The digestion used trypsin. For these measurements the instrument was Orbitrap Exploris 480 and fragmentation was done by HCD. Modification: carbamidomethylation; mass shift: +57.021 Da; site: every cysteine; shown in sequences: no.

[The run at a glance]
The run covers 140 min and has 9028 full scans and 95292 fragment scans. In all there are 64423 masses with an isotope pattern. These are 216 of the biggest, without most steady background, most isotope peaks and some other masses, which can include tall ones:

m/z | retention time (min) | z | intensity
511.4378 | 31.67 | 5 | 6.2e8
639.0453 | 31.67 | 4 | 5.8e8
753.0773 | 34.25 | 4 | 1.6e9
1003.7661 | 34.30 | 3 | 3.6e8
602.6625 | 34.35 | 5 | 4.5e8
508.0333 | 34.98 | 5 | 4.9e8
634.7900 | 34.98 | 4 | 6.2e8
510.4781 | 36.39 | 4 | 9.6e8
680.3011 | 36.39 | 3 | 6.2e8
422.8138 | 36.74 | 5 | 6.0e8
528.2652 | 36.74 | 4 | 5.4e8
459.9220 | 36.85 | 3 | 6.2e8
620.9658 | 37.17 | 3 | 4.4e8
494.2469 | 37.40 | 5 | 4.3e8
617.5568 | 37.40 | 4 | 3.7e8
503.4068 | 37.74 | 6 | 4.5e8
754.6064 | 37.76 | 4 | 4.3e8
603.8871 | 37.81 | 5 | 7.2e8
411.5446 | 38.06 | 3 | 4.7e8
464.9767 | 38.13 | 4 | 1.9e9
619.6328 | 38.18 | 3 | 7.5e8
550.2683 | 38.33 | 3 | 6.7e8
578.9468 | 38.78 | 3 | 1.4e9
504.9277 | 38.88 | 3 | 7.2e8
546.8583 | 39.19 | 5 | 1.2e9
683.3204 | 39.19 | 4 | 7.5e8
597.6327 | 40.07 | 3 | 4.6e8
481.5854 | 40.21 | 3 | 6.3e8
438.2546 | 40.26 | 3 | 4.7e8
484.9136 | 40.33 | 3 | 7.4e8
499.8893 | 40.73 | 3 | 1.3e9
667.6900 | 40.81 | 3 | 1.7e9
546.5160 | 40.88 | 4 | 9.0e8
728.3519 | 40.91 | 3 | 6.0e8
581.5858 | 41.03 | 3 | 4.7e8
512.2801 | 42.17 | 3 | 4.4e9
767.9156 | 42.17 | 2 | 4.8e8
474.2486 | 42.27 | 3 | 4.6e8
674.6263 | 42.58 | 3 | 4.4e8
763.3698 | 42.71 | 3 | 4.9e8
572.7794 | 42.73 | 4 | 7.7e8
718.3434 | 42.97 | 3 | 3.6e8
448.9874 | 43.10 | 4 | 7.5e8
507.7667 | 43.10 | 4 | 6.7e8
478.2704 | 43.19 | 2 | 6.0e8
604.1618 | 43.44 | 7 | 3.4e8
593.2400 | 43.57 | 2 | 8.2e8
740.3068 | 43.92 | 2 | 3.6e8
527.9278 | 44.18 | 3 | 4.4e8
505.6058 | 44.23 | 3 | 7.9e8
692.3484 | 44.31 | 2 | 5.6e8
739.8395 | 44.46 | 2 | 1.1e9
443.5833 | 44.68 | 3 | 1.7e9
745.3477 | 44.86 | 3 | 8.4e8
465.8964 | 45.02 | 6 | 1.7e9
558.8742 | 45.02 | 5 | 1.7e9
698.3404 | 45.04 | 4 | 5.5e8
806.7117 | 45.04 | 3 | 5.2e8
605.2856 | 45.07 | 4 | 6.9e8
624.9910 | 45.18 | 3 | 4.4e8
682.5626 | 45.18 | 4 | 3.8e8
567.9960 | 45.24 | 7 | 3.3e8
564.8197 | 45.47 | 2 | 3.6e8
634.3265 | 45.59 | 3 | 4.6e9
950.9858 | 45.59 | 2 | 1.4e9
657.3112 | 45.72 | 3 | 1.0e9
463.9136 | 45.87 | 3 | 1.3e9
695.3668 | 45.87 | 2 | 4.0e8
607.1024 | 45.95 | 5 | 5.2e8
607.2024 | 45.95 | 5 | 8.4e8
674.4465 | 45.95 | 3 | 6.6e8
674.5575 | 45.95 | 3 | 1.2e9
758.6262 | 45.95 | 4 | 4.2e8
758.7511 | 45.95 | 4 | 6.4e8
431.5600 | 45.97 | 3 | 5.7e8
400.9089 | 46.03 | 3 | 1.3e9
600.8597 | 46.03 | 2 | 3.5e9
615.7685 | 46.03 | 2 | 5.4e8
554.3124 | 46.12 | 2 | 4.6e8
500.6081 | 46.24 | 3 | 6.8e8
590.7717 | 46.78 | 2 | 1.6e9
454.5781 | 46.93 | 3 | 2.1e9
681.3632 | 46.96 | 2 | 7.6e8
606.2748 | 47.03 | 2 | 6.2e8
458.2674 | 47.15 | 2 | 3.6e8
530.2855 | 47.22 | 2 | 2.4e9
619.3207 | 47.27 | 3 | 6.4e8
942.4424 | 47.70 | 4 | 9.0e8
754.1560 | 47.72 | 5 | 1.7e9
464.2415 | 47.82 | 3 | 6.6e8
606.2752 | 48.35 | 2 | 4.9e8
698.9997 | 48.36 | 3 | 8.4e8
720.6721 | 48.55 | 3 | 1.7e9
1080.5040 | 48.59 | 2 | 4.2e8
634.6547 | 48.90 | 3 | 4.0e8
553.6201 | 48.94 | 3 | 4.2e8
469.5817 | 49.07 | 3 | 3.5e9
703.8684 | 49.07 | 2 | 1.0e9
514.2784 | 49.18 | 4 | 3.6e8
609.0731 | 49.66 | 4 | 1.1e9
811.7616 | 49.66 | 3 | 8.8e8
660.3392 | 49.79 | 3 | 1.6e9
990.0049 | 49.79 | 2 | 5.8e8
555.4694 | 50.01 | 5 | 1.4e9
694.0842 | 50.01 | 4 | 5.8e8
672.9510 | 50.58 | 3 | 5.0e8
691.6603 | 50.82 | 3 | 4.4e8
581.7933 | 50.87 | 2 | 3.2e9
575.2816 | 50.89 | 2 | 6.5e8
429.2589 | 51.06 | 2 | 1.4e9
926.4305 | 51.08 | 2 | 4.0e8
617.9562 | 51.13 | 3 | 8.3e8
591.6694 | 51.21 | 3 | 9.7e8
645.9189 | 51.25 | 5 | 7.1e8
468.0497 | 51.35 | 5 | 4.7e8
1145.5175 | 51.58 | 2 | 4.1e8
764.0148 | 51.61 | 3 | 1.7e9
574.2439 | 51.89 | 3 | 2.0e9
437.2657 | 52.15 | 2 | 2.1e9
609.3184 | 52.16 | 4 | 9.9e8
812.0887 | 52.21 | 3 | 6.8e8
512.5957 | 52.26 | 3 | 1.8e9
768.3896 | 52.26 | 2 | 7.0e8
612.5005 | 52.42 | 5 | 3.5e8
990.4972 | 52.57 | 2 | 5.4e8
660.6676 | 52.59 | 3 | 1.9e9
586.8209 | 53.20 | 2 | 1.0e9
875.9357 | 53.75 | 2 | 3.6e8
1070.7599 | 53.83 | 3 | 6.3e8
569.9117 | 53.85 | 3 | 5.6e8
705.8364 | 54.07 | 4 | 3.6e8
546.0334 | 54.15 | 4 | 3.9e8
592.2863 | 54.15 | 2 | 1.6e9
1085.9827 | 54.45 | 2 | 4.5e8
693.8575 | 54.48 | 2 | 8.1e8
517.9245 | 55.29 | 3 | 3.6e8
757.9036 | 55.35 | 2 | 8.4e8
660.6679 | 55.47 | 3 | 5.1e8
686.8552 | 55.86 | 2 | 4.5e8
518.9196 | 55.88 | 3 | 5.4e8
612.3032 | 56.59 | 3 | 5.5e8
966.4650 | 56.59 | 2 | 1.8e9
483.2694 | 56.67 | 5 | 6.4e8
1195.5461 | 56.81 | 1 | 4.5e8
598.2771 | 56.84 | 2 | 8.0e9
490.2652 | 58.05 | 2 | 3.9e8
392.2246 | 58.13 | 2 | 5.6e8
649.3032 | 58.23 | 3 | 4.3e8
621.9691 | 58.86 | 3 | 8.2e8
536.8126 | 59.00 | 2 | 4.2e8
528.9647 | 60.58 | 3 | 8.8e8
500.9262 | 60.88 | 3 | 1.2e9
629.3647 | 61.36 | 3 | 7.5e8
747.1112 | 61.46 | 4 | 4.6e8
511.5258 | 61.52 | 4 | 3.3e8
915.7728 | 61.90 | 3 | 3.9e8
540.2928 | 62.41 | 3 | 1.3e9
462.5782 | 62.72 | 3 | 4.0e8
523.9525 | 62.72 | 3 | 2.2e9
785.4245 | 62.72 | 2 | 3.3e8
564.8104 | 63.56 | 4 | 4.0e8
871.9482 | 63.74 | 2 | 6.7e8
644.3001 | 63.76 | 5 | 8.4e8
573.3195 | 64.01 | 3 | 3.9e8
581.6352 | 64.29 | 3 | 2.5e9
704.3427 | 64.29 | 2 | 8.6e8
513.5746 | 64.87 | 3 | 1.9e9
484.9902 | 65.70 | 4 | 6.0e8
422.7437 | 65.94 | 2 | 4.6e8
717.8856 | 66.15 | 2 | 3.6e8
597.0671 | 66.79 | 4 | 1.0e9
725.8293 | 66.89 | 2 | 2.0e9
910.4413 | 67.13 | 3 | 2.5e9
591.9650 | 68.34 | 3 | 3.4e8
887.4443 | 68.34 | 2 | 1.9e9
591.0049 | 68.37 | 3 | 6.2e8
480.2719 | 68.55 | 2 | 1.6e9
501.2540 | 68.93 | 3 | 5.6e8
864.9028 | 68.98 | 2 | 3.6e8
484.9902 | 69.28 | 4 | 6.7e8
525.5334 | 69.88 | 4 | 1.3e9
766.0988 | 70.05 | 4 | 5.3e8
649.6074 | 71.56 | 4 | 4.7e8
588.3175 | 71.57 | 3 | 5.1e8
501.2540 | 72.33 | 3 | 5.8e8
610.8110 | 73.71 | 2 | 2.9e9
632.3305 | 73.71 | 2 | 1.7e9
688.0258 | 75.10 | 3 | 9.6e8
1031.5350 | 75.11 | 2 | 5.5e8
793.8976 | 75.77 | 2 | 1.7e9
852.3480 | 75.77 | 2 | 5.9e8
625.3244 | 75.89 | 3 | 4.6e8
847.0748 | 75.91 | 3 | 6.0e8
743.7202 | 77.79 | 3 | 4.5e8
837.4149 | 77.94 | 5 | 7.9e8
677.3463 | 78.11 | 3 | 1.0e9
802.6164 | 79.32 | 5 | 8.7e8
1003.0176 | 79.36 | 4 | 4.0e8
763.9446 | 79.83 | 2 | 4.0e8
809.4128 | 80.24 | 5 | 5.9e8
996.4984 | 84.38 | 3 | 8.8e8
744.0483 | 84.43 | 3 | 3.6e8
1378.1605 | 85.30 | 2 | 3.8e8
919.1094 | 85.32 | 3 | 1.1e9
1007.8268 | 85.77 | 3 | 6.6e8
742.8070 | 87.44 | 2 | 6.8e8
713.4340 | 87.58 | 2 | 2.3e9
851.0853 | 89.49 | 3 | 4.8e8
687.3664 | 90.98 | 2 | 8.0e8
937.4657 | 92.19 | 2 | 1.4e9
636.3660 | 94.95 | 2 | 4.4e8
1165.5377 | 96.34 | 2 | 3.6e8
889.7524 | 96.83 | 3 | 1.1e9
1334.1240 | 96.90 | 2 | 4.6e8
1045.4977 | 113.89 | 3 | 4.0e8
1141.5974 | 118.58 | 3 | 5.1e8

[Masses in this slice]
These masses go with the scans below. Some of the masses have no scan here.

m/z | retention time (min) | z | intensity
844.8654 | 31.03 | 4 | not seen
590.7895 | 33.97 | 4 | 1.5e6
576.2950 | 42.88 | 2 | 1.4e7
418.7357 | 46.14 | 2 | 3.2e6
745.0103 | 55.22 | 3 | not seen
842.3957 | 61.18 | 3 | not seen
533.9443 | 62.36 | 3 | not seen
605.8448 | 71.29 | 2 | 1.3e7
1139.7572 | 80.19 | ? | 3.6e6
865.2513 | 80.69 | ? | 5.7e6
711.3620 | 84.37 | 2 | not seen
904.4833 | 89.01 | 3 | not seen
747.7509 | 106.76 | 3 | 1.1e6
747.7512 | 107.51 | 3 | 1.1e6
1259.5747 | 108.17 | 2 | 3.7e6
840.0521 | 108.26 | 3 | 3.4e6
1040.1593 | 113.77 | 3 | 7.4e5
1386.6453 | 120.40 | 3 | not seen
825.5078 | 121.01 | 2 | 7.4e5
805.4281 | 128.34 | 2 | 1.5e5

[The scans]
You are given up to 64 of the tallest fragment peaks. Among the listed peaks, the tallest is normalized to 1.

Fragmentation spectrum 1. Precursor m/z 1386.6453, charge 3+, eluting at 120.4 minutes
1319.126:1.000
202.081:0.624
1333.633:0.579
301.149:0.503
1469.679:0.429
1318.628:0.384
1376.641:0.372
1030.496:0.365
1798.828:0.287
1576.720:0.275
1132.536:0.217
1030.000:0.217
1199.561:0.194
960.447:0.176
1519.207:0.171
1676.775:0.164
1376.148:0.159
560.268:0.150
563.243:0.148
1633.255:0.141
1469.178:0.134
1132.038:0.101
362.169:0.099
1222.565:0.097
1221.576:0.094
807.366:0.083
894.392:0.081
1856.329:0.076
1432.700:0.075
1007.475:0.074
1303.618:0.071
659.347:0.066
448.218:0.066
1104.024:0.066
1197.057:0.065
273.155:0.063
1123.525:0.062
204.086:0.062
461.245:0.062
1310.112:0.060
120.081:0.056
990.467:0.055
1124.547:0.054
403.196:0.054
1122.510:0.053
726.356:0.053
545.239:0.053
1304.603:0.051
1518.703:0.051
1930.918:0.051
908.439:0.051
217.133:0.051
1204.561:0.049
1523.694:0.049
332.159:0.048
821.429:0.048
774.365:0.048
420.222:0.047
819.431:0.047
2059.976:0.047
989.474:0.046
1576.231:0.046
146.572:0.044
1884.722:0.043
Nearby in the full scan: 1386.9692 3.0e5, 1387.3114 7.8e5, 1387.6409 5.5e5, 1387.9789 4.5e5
Assigned peaks: imm. F = 120.08, b2 = 202.08, a3 = 273.16, b3 = 301.15, int. PFS = 332.16, int. VFD = 362.17, a4 = 420.22, b4 = 448.22, y4 = 461.25, b5-H2O = 545.24, int. PFSLD = 560.27, b5 = 563.24, b7 = 807.37, y8 = 819.43, b8 = 894.39, b9-H2O = 989.47, b9-NH3 = 990.47, b9 = 1007.48, y21²⁺ = 1030.00, y21²⁺ isotope = 1030.50, b10 = 1122.51, y23-NH3²⁺ = 1123.53, y23²⁺ = 1132.04, y12-NH3 = 1132.54, b11-NH3 = 1204.56, b11 = 1221.58, y26-NH3²⁺ = 1310.11, y26²⁺ = 1318.63, y26²⁺ isotope = 1319.13, y14 = 1333.63, y27²⁺ = 1376.15, y27²⁺ isotope = 1376.64, y15 = 1432.70, y28²⁺ = 1469.18, y28²⁺ isotope = 1469.68, y29²⁺ = 1518.70, y29²⁺ isotope = 1519.21, y30²⁺ = 1576.23
Suggested sequence: SNVFDPFSLDVWDPFEGFPFSTGHVPSSGGESSAIANTR
Reliability: 0.90

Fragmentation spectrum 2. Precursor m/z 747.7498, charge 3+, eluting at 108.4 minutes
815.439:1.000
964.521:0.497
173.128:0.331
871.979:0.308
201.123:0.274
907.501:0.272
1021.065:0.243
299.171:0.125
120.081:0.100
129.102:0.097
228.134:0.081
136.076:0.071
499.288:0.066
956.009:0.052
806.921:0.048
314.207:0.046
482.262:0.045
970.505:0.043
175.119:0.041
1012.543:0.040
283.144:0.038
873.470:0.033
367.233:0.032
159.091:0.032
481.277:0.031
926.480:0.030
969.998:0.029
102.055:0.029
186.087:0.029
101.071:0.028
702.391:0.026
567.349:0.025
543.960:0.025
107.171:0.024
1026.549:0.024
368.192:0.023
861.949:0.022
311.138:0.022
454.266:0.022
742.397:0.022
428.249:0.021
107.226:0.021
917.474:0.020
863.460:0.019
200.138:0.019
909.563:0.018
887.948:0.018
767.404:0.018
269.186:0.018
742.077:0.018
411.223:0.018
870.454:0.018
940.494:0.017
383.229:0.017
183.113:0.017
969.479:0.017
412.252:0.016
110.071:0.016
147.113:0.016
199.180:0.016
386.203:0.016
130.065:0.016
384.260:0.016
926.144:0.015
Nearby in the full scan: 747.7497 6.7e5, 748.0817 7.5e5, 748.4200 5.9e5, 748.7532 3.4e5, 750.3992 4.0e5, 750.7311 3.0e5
Assigned peaks: imm. Q = 101.07, imm. E = 102.06, imm. F = 120.08, a2 = 173.13, y1 = 175.12, b2-H2O = 183.11, int. NA = 186.09, int. LN-CO = 200.14, b2 = 201.12, int. LN = 228.13, int. LNA = 299.17, b3 = 314.21, b4-NH3 = 411.22, b4 = 428.25, b5-H2O = 481.28, b5-NH3 = 482.26, b5 = 499.29, y11²⁺ = 702.39, prec-NH3³⁺ = 742.08, y13-NH3²⁺ = 806.92, y13²⁺ = 815.44, y14-NH3²⁺ = 863.46, y14²⁺ = 871.98, y15²⁺ = 907.50, y16-NH3²⁺ = 956.01, y16²⁺ = 964.52, y17-NH3²⁺ = 1012.54, y17²⁺ = 1021.07
Suggested sequence: SLLNALPEEVIQQTFNLRR
Reliability: 0.90

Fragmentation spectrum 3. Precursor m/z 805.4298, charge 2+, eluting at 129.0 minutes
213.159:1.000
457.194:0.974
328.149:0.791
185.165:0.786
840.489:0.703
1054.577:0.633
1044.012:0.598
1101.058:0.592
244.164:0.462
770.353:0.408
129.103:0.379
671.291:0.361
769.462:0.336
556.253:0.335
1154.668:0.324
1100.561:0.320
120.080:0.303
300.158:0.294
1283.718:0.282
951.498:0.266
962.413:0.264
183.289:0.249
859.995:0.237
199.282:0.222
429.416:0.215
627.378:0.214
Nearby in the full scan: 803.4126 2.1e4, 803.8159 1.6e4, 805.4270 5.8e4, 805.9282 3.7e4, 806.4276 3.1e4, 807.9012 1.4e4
Assigned peaks: y1-H2O = 129.10, y2 = 244.16, a3 = 300.16, b3 = 328.15, b4 = 457.19, b5 = 556.25, y7 = 627.38, b6 = 671.29, y9 = 769.46, b7 = 770.35, y10 = 840.49, y12 = 1054.58
Suggested sequence: (ac)-ADVEVDVAAAAAAGLPK
Reliability: 0.99

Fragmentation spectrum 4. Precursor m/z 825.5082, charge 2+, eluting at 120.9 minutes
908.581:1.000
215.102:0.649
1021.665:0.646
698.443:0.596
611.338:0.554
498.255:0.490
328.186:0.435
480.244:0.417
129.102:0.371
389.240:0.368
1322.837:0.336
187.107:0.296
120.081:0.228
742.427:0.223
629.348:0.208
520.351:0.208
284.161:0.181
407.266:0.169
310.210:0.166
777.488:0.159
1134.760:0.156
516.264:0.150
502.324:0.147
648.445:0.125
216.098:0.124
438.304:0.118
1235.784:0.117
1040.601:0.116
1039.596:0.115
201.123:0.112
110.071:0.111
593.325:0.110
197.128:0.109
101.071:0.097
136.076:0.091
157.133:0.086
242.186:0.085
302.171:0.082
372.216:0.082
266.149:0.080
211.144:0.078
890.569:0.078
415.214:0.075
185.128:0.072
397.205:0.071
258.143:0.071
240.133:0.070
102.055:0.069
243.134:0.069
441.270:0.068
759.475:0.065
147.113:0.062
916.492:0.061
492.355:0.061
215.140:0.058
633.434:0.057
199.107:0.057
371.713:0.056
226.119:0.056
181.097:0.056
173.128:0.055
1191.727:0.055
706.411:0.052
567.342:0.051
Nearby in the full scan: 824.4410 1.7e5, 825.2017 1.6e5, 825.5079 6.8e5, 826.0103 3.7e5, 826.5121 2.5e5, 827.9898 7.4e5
Assigned peaks: imm. E = 102.06, int. IS-CO = 173.13, a2 = 187.11, int. PV = 197.13, int. IS = 201.12, int. IP = 211.14, b2 = 215.10, int. TI = 215.14, int. KE-H2O = 240.13, int. IK = 242.19, y2-H2O = 243.13, int. KE = 258.14, int. IST-H2O = 284.16, int. IST = 302.17, int. LPV = 310.21, b3 = 328.19, y3-NH3 = 372.22, y3 = 389.24, b4-H2O = 397.21, int. PLPV = 407.27, b4 = 415.21, int. PVIK = 438.30, b5-H2O = 498.26, y4 = 502.32, b5 = 516.26, int. PLPVI = 520.35, b6-H2O = 611.34, b6 = 629.35, int. PLPVIK = 648.45, y6 = 698.44, b7 = 742.43, y14-NH3²⁺ = 759.48, y8-H2O = 890.57, y8 = 908.58, y9 = 1021.67, y10 = 1134.76, y11 = 1235.78, y12 = 1322.84
Suggested sequence: DVISTIIPLPVIKEL
Reliability: 0.99

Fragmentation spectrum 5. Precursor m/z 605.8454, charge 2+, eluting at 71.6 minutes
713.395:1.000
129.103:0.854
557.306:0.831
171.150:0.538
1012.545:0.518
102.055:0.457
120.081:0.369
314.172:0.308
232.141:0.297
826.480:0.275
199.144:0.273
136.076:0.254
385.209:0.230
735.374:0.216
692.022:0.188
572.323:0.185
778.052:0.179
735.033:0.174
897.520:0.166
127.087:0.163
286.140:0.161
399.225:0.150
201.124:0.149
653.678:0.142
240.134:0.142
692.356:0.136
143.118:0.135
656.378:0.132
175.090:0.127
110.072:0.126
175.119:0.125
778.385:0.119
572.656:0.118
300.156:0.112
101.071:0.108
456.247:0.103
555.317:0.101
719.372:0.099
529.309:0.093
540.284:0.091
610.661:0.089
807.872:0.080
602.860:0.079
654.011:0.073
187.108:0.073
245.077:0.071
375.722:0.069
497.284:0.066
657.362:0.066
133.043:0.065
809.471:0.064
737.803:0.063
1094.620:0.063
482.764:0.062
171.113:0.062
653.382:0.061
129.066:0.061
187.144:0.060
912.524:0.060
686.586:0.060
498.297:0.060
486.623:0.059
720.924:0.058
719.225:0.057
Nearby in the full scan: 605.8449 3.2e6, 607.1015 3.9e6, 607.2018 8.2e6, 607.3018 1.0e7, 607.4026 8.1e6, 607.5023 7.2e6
Assigned peaks: int. LG-CO = 143.12, int. LG = 171.11, a2 = 171.15, y1 = 175.12, b2 = 199.14, y2 = 232.14, int. VDA = 286.14, int. DAL = 300.16, b3 = 314.17, b4 = 385.21, int. VDAL = 399.23, b5 = 498.30, y5-NH3 = 540.28, b6 = 555.32, y5 = 557.31, y6 = 656.38, y7 = 713.40, y8 = 826.48, y9 = 897.52, y10 = 1012.55
Suggested sequence: VVDALGVPIDGR
Reliability: 0.99

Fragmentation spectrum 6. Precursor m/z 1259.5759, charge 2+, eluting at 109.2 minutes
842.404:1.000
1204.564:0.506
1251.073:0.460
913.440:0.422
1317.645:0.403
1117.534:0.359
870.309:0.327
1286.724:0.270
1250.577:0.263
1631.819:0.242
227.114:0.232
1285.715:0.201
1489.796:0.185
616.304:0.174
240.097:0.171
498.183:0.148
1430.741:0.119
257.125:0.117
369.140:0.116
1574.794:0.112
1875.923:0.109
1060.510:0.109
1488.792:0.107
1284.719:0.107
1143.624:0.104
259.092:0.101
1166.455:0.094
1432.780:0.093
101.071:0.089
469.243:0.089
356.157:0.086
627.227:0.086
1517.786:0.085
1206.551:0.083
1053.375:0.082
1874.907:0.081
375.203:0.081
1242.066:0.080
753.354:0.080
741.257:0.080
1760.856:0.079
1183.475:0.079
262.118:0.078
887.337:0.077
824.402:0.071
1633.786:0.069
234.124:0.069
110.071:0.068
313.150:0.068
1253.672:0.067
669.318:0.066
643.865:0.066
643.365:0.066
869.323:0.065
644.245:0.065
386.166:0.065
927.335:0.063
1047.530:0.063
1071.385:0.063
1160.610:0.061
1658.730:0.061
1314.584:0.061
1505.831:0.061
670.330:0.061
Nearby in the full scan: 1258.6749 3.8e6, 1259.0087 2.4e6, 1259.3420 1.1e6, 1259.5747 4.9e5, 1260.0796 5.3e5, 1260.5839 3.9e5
Assigned peaks: a1 = 101.07, imm. H = 110.07, y2 = 227.11, b2-NH3 = 240.10, b2 = 257.13, int. EE = 259.09, y3 = 356.16, b3-NH3 = 369.14, b3 = 386.17, y4 = 469.24, b4-NH3 = 498.18, y5 = 616.30, b5-NH3 = 627.23, b5 = 644.25, int. PEFLEH = 753.35, y7-H2O = 824.40, y7 = 842.40, b7-H2O = 869.32, b7-NH3 = 870.31, b7 = 887.34, y8 = 913.44, b8-NH3 = 927.34, y9 = 1060.51, b10-NH3 = 1071.39, y10 = 1117.53, b11-H2O = 1183.48, y11 = 1204.56, b22-NH3²⁺ = 1206.55, prec-H2O²⁺ = 1250.58, prec-NH3²⁺ = 1251.07, b12 = 1314.58, y12 = 1317.65, y13 = 1430.74, y14 = 1517.79, y15 = 1574.79, y16 = 1631.82, b16-H2O = 1658.73, y17 = 1760.86, y18 = 1874.91, y18 isotope = 1875.92
Suggested sequence: QQEEENEGGSILSGFAPEFLEHA
Reliability: 0.99

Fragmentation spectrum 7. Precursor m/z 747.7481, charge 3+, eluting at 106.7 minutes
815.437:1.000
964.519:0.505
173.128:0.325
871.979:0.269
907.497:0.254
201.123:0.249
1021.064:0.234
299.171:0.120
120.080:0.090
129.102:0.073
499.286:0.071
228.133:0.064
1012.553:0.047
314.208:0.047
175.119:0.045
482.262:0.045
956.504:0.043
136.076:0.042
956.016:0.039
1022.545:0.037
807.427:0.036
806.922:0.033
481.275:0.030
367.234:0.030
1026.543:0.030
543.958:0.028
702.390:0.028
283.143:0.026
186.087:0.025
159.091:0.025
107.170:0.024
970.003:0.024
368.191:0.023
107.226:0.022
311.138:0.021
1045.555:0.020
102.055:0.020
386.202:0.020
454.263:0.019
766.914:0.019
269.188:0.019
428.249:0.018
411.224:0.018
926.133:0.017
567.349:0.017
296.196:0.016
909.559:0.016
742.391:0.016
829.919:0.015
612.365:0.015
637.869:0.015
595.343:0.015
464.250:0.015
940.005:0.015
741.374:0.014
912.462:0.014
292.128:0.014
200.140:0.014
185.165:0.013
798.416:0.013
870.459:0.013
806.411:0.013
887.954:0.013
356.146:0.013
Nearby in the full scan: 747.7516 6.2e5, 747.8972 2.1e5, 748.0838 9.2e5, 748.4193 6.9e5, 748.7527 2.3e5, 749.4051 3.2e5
The same precursor as scan 2, but 2 min earlier. The peaks in common include scan 2's b5, y1, y11²⁺, y13²⁺, y14²⁺, y15²⁺, y16²⁺ and y17²⁺.
Assigned peaks: imm. E = 102.06, imm. F = 120.08, a2 = 173.13, y1 = 175.12, int. NA = 186.09, int. LN-CO = 200.14, b2 = 201.12, int. LN = 228.13, b3-H2O = 296.20, int. LNA = 299.17, b3 = 314.21, int. PEE = 356.15, b4-NH3 = 411.22, b4 = 428.25, b5-H2O = 481.28, b5-NH3 = 482.26, b5 = 499.29, b6-NH3 = 595.34, b6 = 612.37, y10²⁺ = 637.87, y11²⁺ = 702.39, y12²⁺ = 766.91, y13-NH3²⁺ = 806.92, y13-NH3²⁺ isotope = 807.43, y13²⁺ = 815.44, y14²⁺ = 871.98, y15²⁺ = 907.50, y16²⁺ = 964.52, y17-NH3²⁺ = 1012.55, y17²⁺ = 1021.06, y8-NH3 = 1045.56
Suggested sequence: SLLNALPEEVIQQTFNLRR
Reliability: 0.99

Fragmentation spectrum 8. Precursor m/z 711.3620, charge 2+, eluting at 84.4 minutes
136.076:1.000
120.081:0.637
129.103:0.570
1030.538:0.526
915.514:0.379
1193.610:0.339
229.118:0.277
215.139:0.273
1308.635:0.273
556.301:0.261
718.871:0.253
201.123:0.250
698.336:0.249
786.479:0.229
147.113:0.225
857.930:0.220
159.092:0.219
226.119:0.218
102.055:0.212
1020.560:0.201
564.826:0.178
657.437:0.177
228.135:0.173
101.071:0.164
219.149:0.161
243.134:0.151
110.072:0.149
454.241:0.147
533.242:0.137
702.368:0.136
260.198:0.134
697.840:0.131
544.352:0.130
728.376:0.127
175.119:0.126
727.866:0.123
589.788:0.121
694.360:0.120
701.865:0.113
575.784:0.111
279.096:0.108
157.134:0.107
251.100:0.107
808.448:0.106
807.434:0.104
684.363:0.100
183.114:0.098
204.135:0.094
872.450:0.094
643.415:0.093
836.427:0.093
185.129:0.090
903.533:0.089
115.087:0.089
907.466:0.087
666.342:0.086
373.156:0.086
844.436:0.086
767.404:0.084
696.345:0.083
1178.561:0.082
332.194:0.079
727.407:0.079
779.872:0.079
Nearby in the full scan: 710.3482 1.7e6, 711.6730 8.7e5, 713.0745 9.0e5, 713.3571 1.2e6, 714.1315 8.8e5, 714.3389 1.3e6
Assigned peaks: imm. E = 102.06, y1-H2O = 129.10, imm. Y = 136.08, y1 = 147.11, a2 = 201.12, b2 = 229.12, y2 = 260.20, y5 = 544.35, y6 = 657.44, prec-H2O²⁺ = 702.37, y7 = 786.48, y8 = 915.51, y9 = 1030.54, y10 = 1193.61, y11 = 1308.64
Suggested sequence: LDYDEEINAVLK
Reliability: 0.99

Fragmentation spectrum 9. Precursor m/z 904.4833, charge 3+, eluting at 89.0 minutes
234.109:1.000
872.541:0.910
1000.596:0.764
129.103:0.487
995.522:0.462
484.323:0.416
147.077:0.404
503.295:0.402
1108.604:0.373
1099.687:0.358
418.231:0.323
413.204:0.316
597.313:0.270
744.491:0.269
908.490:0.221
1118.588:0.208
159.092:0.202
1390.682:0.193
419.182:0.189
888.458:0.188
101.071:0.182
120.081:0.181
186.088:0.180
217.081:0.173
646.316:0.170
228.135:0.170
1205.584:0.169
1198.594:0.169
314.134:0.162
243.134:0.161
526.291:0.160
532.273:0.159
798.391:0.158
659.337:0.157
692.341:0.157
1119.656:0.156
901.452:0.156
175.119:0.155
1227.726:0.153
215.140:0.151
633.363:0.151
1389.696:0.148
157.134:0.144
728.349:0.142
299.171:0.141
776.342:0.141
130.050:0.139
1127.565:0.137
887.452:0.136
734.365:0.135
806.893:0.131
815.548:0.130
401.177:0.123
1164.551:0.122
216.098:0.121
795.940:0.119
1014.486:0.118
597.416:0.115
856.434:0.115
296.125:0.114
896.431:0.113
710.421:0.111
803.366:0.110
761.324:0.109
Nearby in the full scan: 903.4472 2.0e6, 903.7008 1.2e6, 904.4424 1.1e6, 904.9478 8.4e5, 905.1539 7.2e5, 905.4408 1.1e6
Assigned peaks: imm. Q = 101.07, imm. F = 120.08, y1 = 175.12, int. LAN = 299.17, y4 = 484.32, y5 = 597.42, b7 = 659.34, b14²⁺ = 692.34, b15-NH3²⁺ = 734.37, y6 = 744.49, b16-NH3²⁺ = 798.39, b16²⁺ = 806.89, b17²⁺ = 856.43, y8 = 872.54, y9 = 1000.60, b10 = 1014.49, b11 = 1127.57, b12 = 1198.59, y11 = 1227.73
Suggested sequence: VKAGDSTPEELANATQVQGAFLPIVR
Reliability: 0.99

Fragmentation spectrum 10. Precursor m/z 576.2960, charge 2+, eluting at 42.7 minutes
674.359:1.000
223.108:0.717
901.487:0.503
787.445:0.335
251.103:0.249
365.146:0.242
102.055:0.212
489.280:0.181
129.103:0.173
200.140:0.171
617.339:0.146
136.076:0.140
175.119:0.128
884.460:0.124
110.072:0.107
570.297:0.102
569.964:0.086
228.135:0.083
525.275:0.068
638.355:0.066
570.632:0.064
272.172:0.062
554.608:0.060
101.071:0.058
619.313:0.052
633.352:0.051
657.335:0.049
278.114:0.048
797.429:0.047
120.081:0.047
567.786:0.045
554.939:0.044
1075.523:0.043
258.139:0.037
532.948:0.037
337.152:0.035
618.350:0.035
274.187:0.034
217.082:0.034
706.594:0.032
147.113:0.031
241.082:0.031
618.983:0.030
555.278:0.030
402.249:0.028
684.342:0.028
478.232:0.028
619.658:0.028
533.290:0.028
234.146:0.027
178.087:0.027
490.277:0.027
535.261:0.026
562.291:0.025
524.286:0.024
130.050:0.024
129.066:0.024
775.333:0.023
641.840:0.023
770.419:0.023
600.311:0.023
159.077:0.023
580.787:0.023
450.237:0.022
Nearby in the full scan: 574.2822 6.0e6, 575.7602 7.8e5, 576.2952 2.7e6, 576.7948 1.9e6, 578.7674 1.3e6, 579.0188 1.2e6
Assigned peaks: imm. Q = 101.07, imm. Y = 136.08, y1 = 175.12, int. NL-CO = 200.14, a2 = 223.11, int. NL = 228.14, b2 = 251.10, y2 = 274.19, int. YN = 278.11, a3 = 337.15, b3 = 365.15, y3 = 402.25, a4 = 450.24, b4 = 478.23, y4 = 489.28, prec-NH3²⁺ = 567.79, y5-NH3 = 600.31, y5 = 617.34, y6-NH3 = 657.34, y6 = 674.36, y7-NH3 = 770.42, y7 = 787.45, y8-NH3 = 884.46, y8 = 901.49
Suggested sequence: SYNLGQSQVR
Reliability: 0.99

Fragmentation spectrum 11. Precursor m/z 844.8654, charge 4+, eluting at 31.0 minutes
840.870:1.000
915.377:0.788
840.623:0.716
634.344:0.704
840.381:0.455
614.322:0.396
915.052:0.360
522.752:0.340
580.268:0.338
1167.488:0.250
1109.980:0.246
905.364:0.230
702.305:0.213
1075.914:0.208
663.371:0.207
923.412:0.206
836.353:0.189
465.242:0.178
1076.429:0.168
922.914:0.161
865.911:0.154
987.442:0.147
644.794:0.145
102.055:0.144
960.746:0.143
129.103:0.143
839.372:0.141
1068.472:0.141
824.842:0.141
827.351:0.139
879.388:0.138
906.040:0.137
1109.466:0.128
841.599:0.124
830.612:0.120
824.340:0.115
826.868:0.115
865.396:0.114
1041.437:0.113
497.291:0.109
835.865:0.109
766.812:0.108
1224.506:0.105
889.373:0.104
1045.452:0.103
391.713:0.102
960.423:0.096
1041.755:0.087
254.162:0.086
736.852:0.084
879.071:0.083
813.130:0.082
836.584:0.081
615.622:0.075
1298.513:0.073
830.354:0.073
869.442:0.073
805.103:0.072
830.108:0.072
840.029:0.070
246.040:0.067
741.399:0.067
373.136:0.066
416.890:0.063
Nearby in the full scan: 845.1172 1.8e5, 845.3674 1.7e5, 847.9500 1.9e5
Assigned peaks: imm. E = 102.06, b2 = 254.16, int. EDQ = 373.14, b7-H2O²⁺ = 391.71, b8²⁺ = 465.24, y4 = 497.29, b9²⁺ = 522.75, b10²⁺ = 580.27, y10²⁺ = 614.32, y15³⁺ = 615.62, y5 = 634.34, b11²⁺ = 644.79, b6 = 663.37, b12²⁺ = 702.31, b13²⁺ = 766.81, b14²⁺ = 824.34, b14²⁺ isotope = 824.84, prec-H2O⁴⁺ = 840.38, prec-NH3⁴⁺ = 840.62, prec-NH3⁴⁺ isotope = 840.87, y14²⁺ = 865.40, y22³⁺ = 905.36, b23³⁺ = 915.05, y15²⁺ = 922.91, y15²⁺ isotope = 923.41, b24³⁺ = 960.75, y16²⁺ = 987.44, y26³⁺ = 1041.76, y18²⁺ = 1109.47, y20²⁺ = 1224.51
Suggested sequence: RPSHGKHEDDEDEDEEEDQPRPDHPPQR
Reliability: 0.90

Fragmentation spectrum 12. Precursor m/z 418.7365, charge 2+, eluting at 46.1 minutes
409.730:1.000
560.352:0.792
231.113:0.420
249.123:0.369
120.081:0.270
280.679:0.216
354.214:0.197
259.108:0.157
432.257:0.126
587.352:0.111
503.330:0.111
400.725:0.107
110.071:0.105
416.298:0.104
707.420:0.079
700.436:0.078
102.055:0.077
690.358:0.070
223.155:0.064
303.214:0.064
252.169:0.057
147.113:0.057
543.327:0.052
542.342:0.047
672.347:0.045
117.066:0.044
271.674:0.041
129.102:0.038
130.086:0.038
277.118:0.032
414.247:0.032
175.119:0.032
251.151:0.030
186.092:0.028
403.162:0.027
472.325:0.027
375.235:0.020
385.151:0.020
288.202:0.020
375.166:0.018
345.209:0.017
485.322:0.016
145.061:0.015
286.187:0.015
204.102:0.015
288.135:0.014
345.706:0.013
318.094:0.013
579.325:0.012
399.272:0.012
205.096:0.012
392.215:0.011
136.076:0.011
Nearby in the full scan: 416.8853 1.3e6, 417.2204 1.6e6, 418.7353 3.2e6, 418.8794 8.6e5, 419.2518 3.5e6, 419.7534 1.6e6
Assigned peaks: a1 = 102.06, int. GS-CO = 117.07, imm. F = 120.08, y1-H2O = 129.10, y1-NH3 = 130.09, int. GS = 145.06, y1 = 147.11, int. FG = 205.10, a2 = 249.12, y4²⁺ = 252.17, b2-H2O = 259.11, y5-H2O²⁺ = 271.67, b2 = 277.12, y5²⁺ = 280.68, y2-NH3 = 286.19, y2 = 303.21, y6-H2O²⁺ = 345.21, y6²⁺ = 354.21, y3-NH3 = 399.27, b4-H2O = 403.16, prec-H2O²⁺ = 409.73, int. GSLR = 414.25, y3 = 416.30, y4-H2O = 485.32, y4 = 503.33, y5-H2O = 542.34, y5-NH3 = 543.33, y5 = 560.35, b6-H2O = 672.35, b6 = 690.36, y6 = 707.42
Suggested sequence: EFGSLRK
Reliability: 0.99

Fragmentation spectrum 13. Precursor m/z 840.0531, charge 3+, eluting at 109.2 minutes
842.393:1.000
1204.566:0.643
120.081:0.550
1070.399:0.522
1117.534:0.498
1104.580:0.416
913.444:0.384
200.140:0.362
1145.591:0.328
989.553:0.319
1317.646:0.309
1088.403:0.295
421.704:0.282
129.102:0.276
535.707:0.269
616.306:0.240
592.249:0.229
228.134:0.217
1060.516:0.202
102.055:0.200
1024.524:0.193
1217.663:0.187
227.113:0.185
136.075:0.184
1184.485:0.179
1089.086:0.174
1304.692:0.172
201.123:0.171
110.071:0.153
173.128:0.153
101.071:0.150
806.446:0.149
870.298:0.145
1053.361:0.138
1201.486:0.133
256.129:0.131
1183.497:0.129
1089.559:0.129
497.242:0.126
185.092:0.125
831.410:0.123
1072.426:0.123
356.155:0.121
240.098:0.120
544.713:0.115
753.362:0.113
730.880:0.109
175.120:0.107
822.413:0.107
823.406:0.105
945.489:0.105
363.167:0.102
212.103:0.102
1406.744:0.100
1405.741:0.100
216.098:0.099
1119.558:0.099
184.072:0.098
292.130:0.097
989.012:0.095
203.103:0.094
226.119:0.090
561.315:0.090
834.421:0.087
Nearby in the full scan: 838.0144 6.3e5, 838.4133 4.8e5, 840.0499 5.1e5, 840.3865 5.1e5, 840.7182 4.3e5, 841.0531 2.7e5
The same neutral mass as scan 6, in a different charge state and at about the same time. Shared peaks include scan 6's y3, y5, y7, y8, y9, y10, y11 and y12.
Assigned peaks: a1 = 101.07, imm. E = 102.06, imm. H = 110.07, imm. F = 120.08, int. SI-CO = 173.13, int. SI = 201.12, y4-H2O²⁺ = 226.12, y2 = 227.11, b2-NH3 = 240.10, int. SGF = 292.13, y3 = 356.16, int. SGFA = 363.17, y7²⁺ = 421.70, y5 = 616.31, y7 = 842.39, b7-NH3 = 870.30, y8 = 913.44, y9 = 1060.52, b10-H2O = 1070.40, b10 = 1088.40, y10 = 1117.53, b11-H2O = 1183.50, b11-NH3 = 1184.49, b11 = 1201.49, y11 = 1204.57, y12 = 1317.65
Suggested sequence: QQEEENEGGSILSGFAPEFLEHA
Reliability: 0.90

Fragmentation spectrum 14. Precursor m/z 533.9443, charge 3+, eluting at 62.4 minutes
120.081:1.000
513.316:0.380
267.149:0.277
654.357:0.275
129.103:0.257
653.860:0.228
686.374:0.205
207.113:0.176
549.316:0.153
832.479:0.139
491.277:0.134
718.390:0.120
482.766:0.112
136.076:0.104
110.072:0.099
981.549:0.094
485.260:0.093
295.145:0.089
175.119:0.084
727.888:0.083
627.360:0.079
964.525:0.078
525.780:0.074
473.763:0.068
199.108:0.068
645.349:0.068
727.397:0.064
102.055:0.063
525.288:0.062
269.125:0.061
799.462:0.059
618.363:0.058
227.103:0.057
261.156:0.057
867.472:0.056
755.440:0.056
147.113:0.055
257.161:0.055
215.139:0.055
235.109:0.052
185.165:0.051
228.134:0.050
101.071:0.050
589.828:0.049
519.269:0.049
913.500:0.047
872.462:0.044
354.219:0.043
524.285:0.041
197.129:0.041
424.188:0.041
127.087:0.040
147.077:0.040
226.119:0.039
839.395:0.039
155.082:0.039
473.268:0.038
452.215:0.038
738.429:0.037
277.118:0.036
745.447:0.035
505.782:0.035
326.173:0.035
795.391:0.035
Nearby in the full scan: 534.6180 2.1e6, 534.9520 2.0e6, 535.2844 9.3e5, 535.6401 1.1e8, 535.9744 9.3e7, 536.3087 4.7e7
Assigned peaks: imm. Q = 101.07, imm. E = 102.06, imm. H = 110.07, imm. F = 120.08, y1-H2O = 129.10, imm. Y = 136.08, y1 = 147.11, a2 = 199.11, b2 = 227.10, y3 = 261.16, y6 = 618.36
Suggested sequence: PEDIVYQHPLFGGK
Reliability: 0.50

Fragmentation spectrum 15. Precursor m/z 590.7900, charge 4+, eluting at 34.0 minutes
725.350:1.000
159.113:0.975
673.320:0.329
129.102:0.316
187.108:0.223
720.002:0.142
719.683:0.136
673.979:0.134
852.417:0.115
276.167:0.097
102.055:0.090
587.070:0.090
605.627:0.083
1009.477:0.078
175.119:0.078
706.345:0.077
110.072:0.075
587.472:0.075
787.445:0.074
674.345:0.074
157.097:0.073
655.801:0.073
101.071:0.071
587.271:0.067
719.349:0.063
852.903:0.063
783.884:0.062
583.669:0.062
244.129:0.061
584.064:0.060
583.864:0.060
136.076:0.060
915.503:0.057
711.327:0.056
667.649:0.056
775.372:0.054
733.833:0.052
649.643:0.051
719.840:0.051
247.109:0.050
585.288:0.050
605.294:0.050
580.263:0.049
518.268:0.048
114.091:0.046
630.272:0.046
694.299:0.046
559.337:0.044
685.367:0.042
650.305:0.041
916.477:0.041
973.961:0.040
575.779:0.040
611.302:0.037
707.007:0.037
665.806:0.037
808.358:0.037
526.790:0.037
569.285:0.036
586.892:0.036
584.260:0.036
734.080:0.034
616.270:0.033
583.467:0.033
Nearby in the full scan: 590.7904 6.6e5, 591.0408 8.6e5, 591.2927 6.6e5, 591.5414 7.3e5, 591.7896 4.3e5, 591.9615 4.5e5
Assigned peaks: imm. Q = 101.07, imm. E = 102.06, imm. H = 110.07, int. VG-CO = 129.10, int. VG = 157.10, a2 = 159.11, y1 = 175.12, b2 = 187.11, b3 = 244.13, y8-NH3²⁺ = 518.27, y8²⁺ = 526.79, y4 = 559.34, y14³⁺ = 611.30, y15³⁺ = 649.64, y16³⁺ = 673.32, y17³⁺ = 706.35, y18³⁺ = 725.35, y12-NH3²⁺ = 775.37, y12²⁺ = 783.88, y6 = 787.45, y13²⁺ = 852.42, y7 = 915.50, y15²⁺ = 973.96, y16²⁺ = 1009.48
Suggested sequence: SVGVADQHQQEEHQLDQQKR
Reliability: 0.99

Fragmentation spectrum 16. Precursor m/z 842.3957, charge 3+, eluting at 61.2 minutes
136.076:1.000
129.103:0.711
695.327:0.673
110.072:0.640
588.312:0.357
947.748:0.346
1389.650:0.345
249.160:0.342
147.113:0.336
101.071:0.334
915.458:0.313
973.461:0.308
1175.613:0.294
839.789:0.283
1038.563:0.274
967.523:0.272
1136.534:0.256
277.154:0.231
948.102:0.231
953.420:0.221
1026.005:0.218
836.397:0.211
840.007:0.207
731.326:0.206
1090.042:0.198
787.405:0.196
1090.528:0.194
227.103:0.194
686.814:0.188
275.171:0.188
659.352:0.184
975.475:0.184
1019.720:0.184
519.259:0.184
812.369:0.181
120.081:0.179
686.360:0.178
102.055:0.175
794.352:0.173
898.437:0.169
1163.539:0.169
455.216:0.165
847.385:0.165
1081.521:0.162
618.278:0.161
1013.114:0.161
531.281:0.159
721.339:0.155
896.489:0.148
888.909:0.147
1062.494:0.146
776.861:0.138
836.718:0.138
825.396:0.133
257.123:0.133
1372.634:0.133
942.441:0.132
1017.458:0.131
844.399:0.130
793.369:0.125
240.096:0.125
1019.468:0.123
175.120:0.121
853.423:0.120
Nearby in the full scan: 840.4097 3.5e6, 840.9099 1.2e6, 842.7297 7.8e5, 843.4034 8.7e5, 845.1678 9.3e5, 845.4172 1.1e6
Assigned peaks: imm. Q = 101.07, imm. E = 102.06, y1-H2O = 129.10, imm. Y = 136.08, y1 = 147.11, int. PE = 227.10, a2 = 249.16, int. QQ = 257.12, y2 = 275.17, b2 = 277.15, int. PDIE = 455.22, b5 = 519.26, y4 = 531.28, int. PDIEY = 618.28, y5 = 659.35, y11-NH3²⁺ = 686.81, y11²⁺ = 695.33, b7 = 731.33, y12²⁺ = 776.86, y6 = 787.41, prec-H2O³⁺ = 836.40, prec-NH3³⁺ = 836.72, y14-H2O²⁺ = 888.91, y7-NH3 = 898.44, y7 = 915.46, b9 = 973.46, y8 = 1062.49, b10 = 1136.53, y9 = 1163.54, y11-NH3 = 1372.63, y11 = 1389.65
Suggested sequence: YLAGNPDIEYPETM(ox)QQQQQQK
Reliability: 0.99

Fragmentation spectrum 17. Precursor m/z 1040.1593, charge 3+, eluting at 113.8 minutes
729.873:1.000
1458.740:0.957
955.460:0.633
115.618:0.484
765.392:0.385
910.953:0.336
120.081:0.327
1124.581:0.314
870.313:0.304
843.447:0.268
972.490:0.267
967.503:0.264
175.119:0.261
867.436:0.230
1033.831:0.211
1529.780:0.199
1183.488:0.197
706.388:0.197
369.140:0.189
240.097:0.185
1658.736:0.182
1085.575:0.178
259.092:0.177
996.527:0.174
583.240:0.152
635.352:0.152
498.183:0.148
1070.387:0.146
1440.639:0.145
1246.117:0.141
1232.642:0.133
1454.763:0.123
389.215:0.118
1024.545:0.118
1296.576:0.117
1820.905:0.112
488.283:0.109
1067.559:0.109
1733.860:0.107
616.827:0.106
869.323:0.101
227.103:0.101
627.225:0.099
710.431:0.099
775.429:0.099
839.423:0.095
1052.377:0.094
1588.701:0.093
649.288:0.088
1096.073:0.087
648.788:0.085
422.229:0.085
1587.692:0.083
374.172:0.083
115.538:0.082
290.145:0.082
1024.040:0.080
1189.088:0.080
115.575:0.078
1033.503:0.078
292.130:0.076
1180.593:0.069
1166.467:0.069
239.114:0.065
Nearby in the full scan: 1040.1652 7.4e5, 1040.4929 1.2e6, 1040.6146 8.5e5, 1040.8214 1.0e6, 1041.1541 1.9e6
Assigned peaks: no assignments
Suggested sequence: no reliable match

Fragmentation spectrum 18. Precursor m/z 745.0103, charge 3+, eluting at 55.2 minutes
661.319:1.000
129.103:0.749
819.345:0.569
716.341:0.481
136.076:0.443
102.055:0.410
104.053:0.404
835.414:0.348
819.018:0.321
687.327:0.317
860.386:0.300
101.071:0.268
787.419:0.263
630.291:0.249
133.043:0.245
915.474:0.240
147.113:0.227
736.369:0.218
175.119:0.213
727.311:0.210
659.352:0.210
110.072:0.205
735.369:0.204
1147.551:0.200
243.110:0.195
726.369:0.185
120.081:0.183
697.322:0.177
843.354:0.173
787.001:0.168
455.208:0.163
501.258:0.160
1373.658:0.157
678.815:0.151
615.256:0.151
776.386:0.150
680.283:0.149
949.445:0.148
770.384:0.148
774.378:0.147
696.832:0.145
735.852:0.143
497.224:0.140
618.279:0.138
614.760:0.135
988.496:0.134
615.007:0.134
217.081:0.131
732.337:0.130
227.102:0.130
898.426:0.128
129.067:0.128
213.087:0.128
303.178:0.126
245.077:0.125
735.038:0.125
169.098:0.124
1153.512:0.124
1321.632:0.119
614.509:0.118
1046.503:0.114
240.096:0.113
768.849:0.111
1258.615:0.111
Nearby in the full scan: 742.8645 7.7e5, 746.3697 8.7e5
Compared with scan 16, this peptide measures about 292.16 Da lighter. The peaks in common include that scan's y1, y5, y6 and y7.
Assigned peaks: a2 = 101.07, imm. E = 102.06, imm. M = 104.05, b2 = 129.07, y1-H2O = 129.10, imm. Y = 136.08, y1 = 147.11, b3 = 243.11, int. PDIEY = 618.28, y10-NH3²⁺ = 630.29, y5 = 659.35, y11-NH3²⁺ = 678.82, b7-NH3 = 680.28, y11²⁺ = 687.33, b7 = 697.32, y12²⁺ = 768.85, y6-NH3 = 770.38, y6 = 787.42, b8-NH3 = 843.35, b8 = 860.39, y7-NH3 = 898.43, y7 = 915.47, y8 = 1046.50, y9 = 1147.55, y10-H2O = 1258.62, y11 = 1373.66
Suggested sequence: AGNPDIEYPETMQQQQQQK
Reliability: 0.99

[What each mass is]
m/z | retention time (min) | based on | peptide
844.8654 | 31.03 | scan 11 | RPSHGKHEDDEDEDEEEDQPRPDHPPQR
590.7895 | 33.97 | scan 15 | SVGVADQHQQEEHQLDQQKR
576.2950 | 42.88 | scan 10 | SYNLGQSQVR
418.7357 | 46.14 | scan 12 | EFGSLRK
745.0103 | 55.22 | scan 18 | AGNPDIEYPETMQQQQQQK
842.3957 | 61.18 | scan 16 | YLAGNPDIEYPETM(ox)QQQQQQK
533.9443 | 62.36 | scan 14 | PEDIVYQHPLFGGK (only a guess)
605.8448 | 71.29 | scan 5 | VVDALGVPIDGR
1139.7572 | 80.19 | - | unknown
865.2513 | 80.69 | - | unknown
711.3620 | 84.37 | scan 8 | LDYDEEINAVLK
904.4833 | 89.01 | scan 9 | VKAGDSTPEELANATQVQGAFLPIVR
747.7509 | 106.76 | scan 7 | SLLNALPEEVIQQTFNLRR
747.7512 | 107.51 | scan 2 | SLLNALPEEVIQQTFNLRR
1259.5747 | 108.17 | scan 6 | QQEEENEGGSILSGFAPEFLEHA
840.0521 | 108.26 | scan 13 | QQEEENEGGSILSGFAPEFLEHA
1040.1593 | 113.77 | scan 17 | unknown
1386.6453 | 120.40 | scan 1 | SNVFDPFSLDVWDPFEGFPFSTGHVPSSGGESSAIANTR
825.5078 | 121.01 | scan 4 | DVISTIIPLPVIKEL
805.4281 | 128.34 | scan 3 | (ac)-ADVEVDVAAAAAAGLPK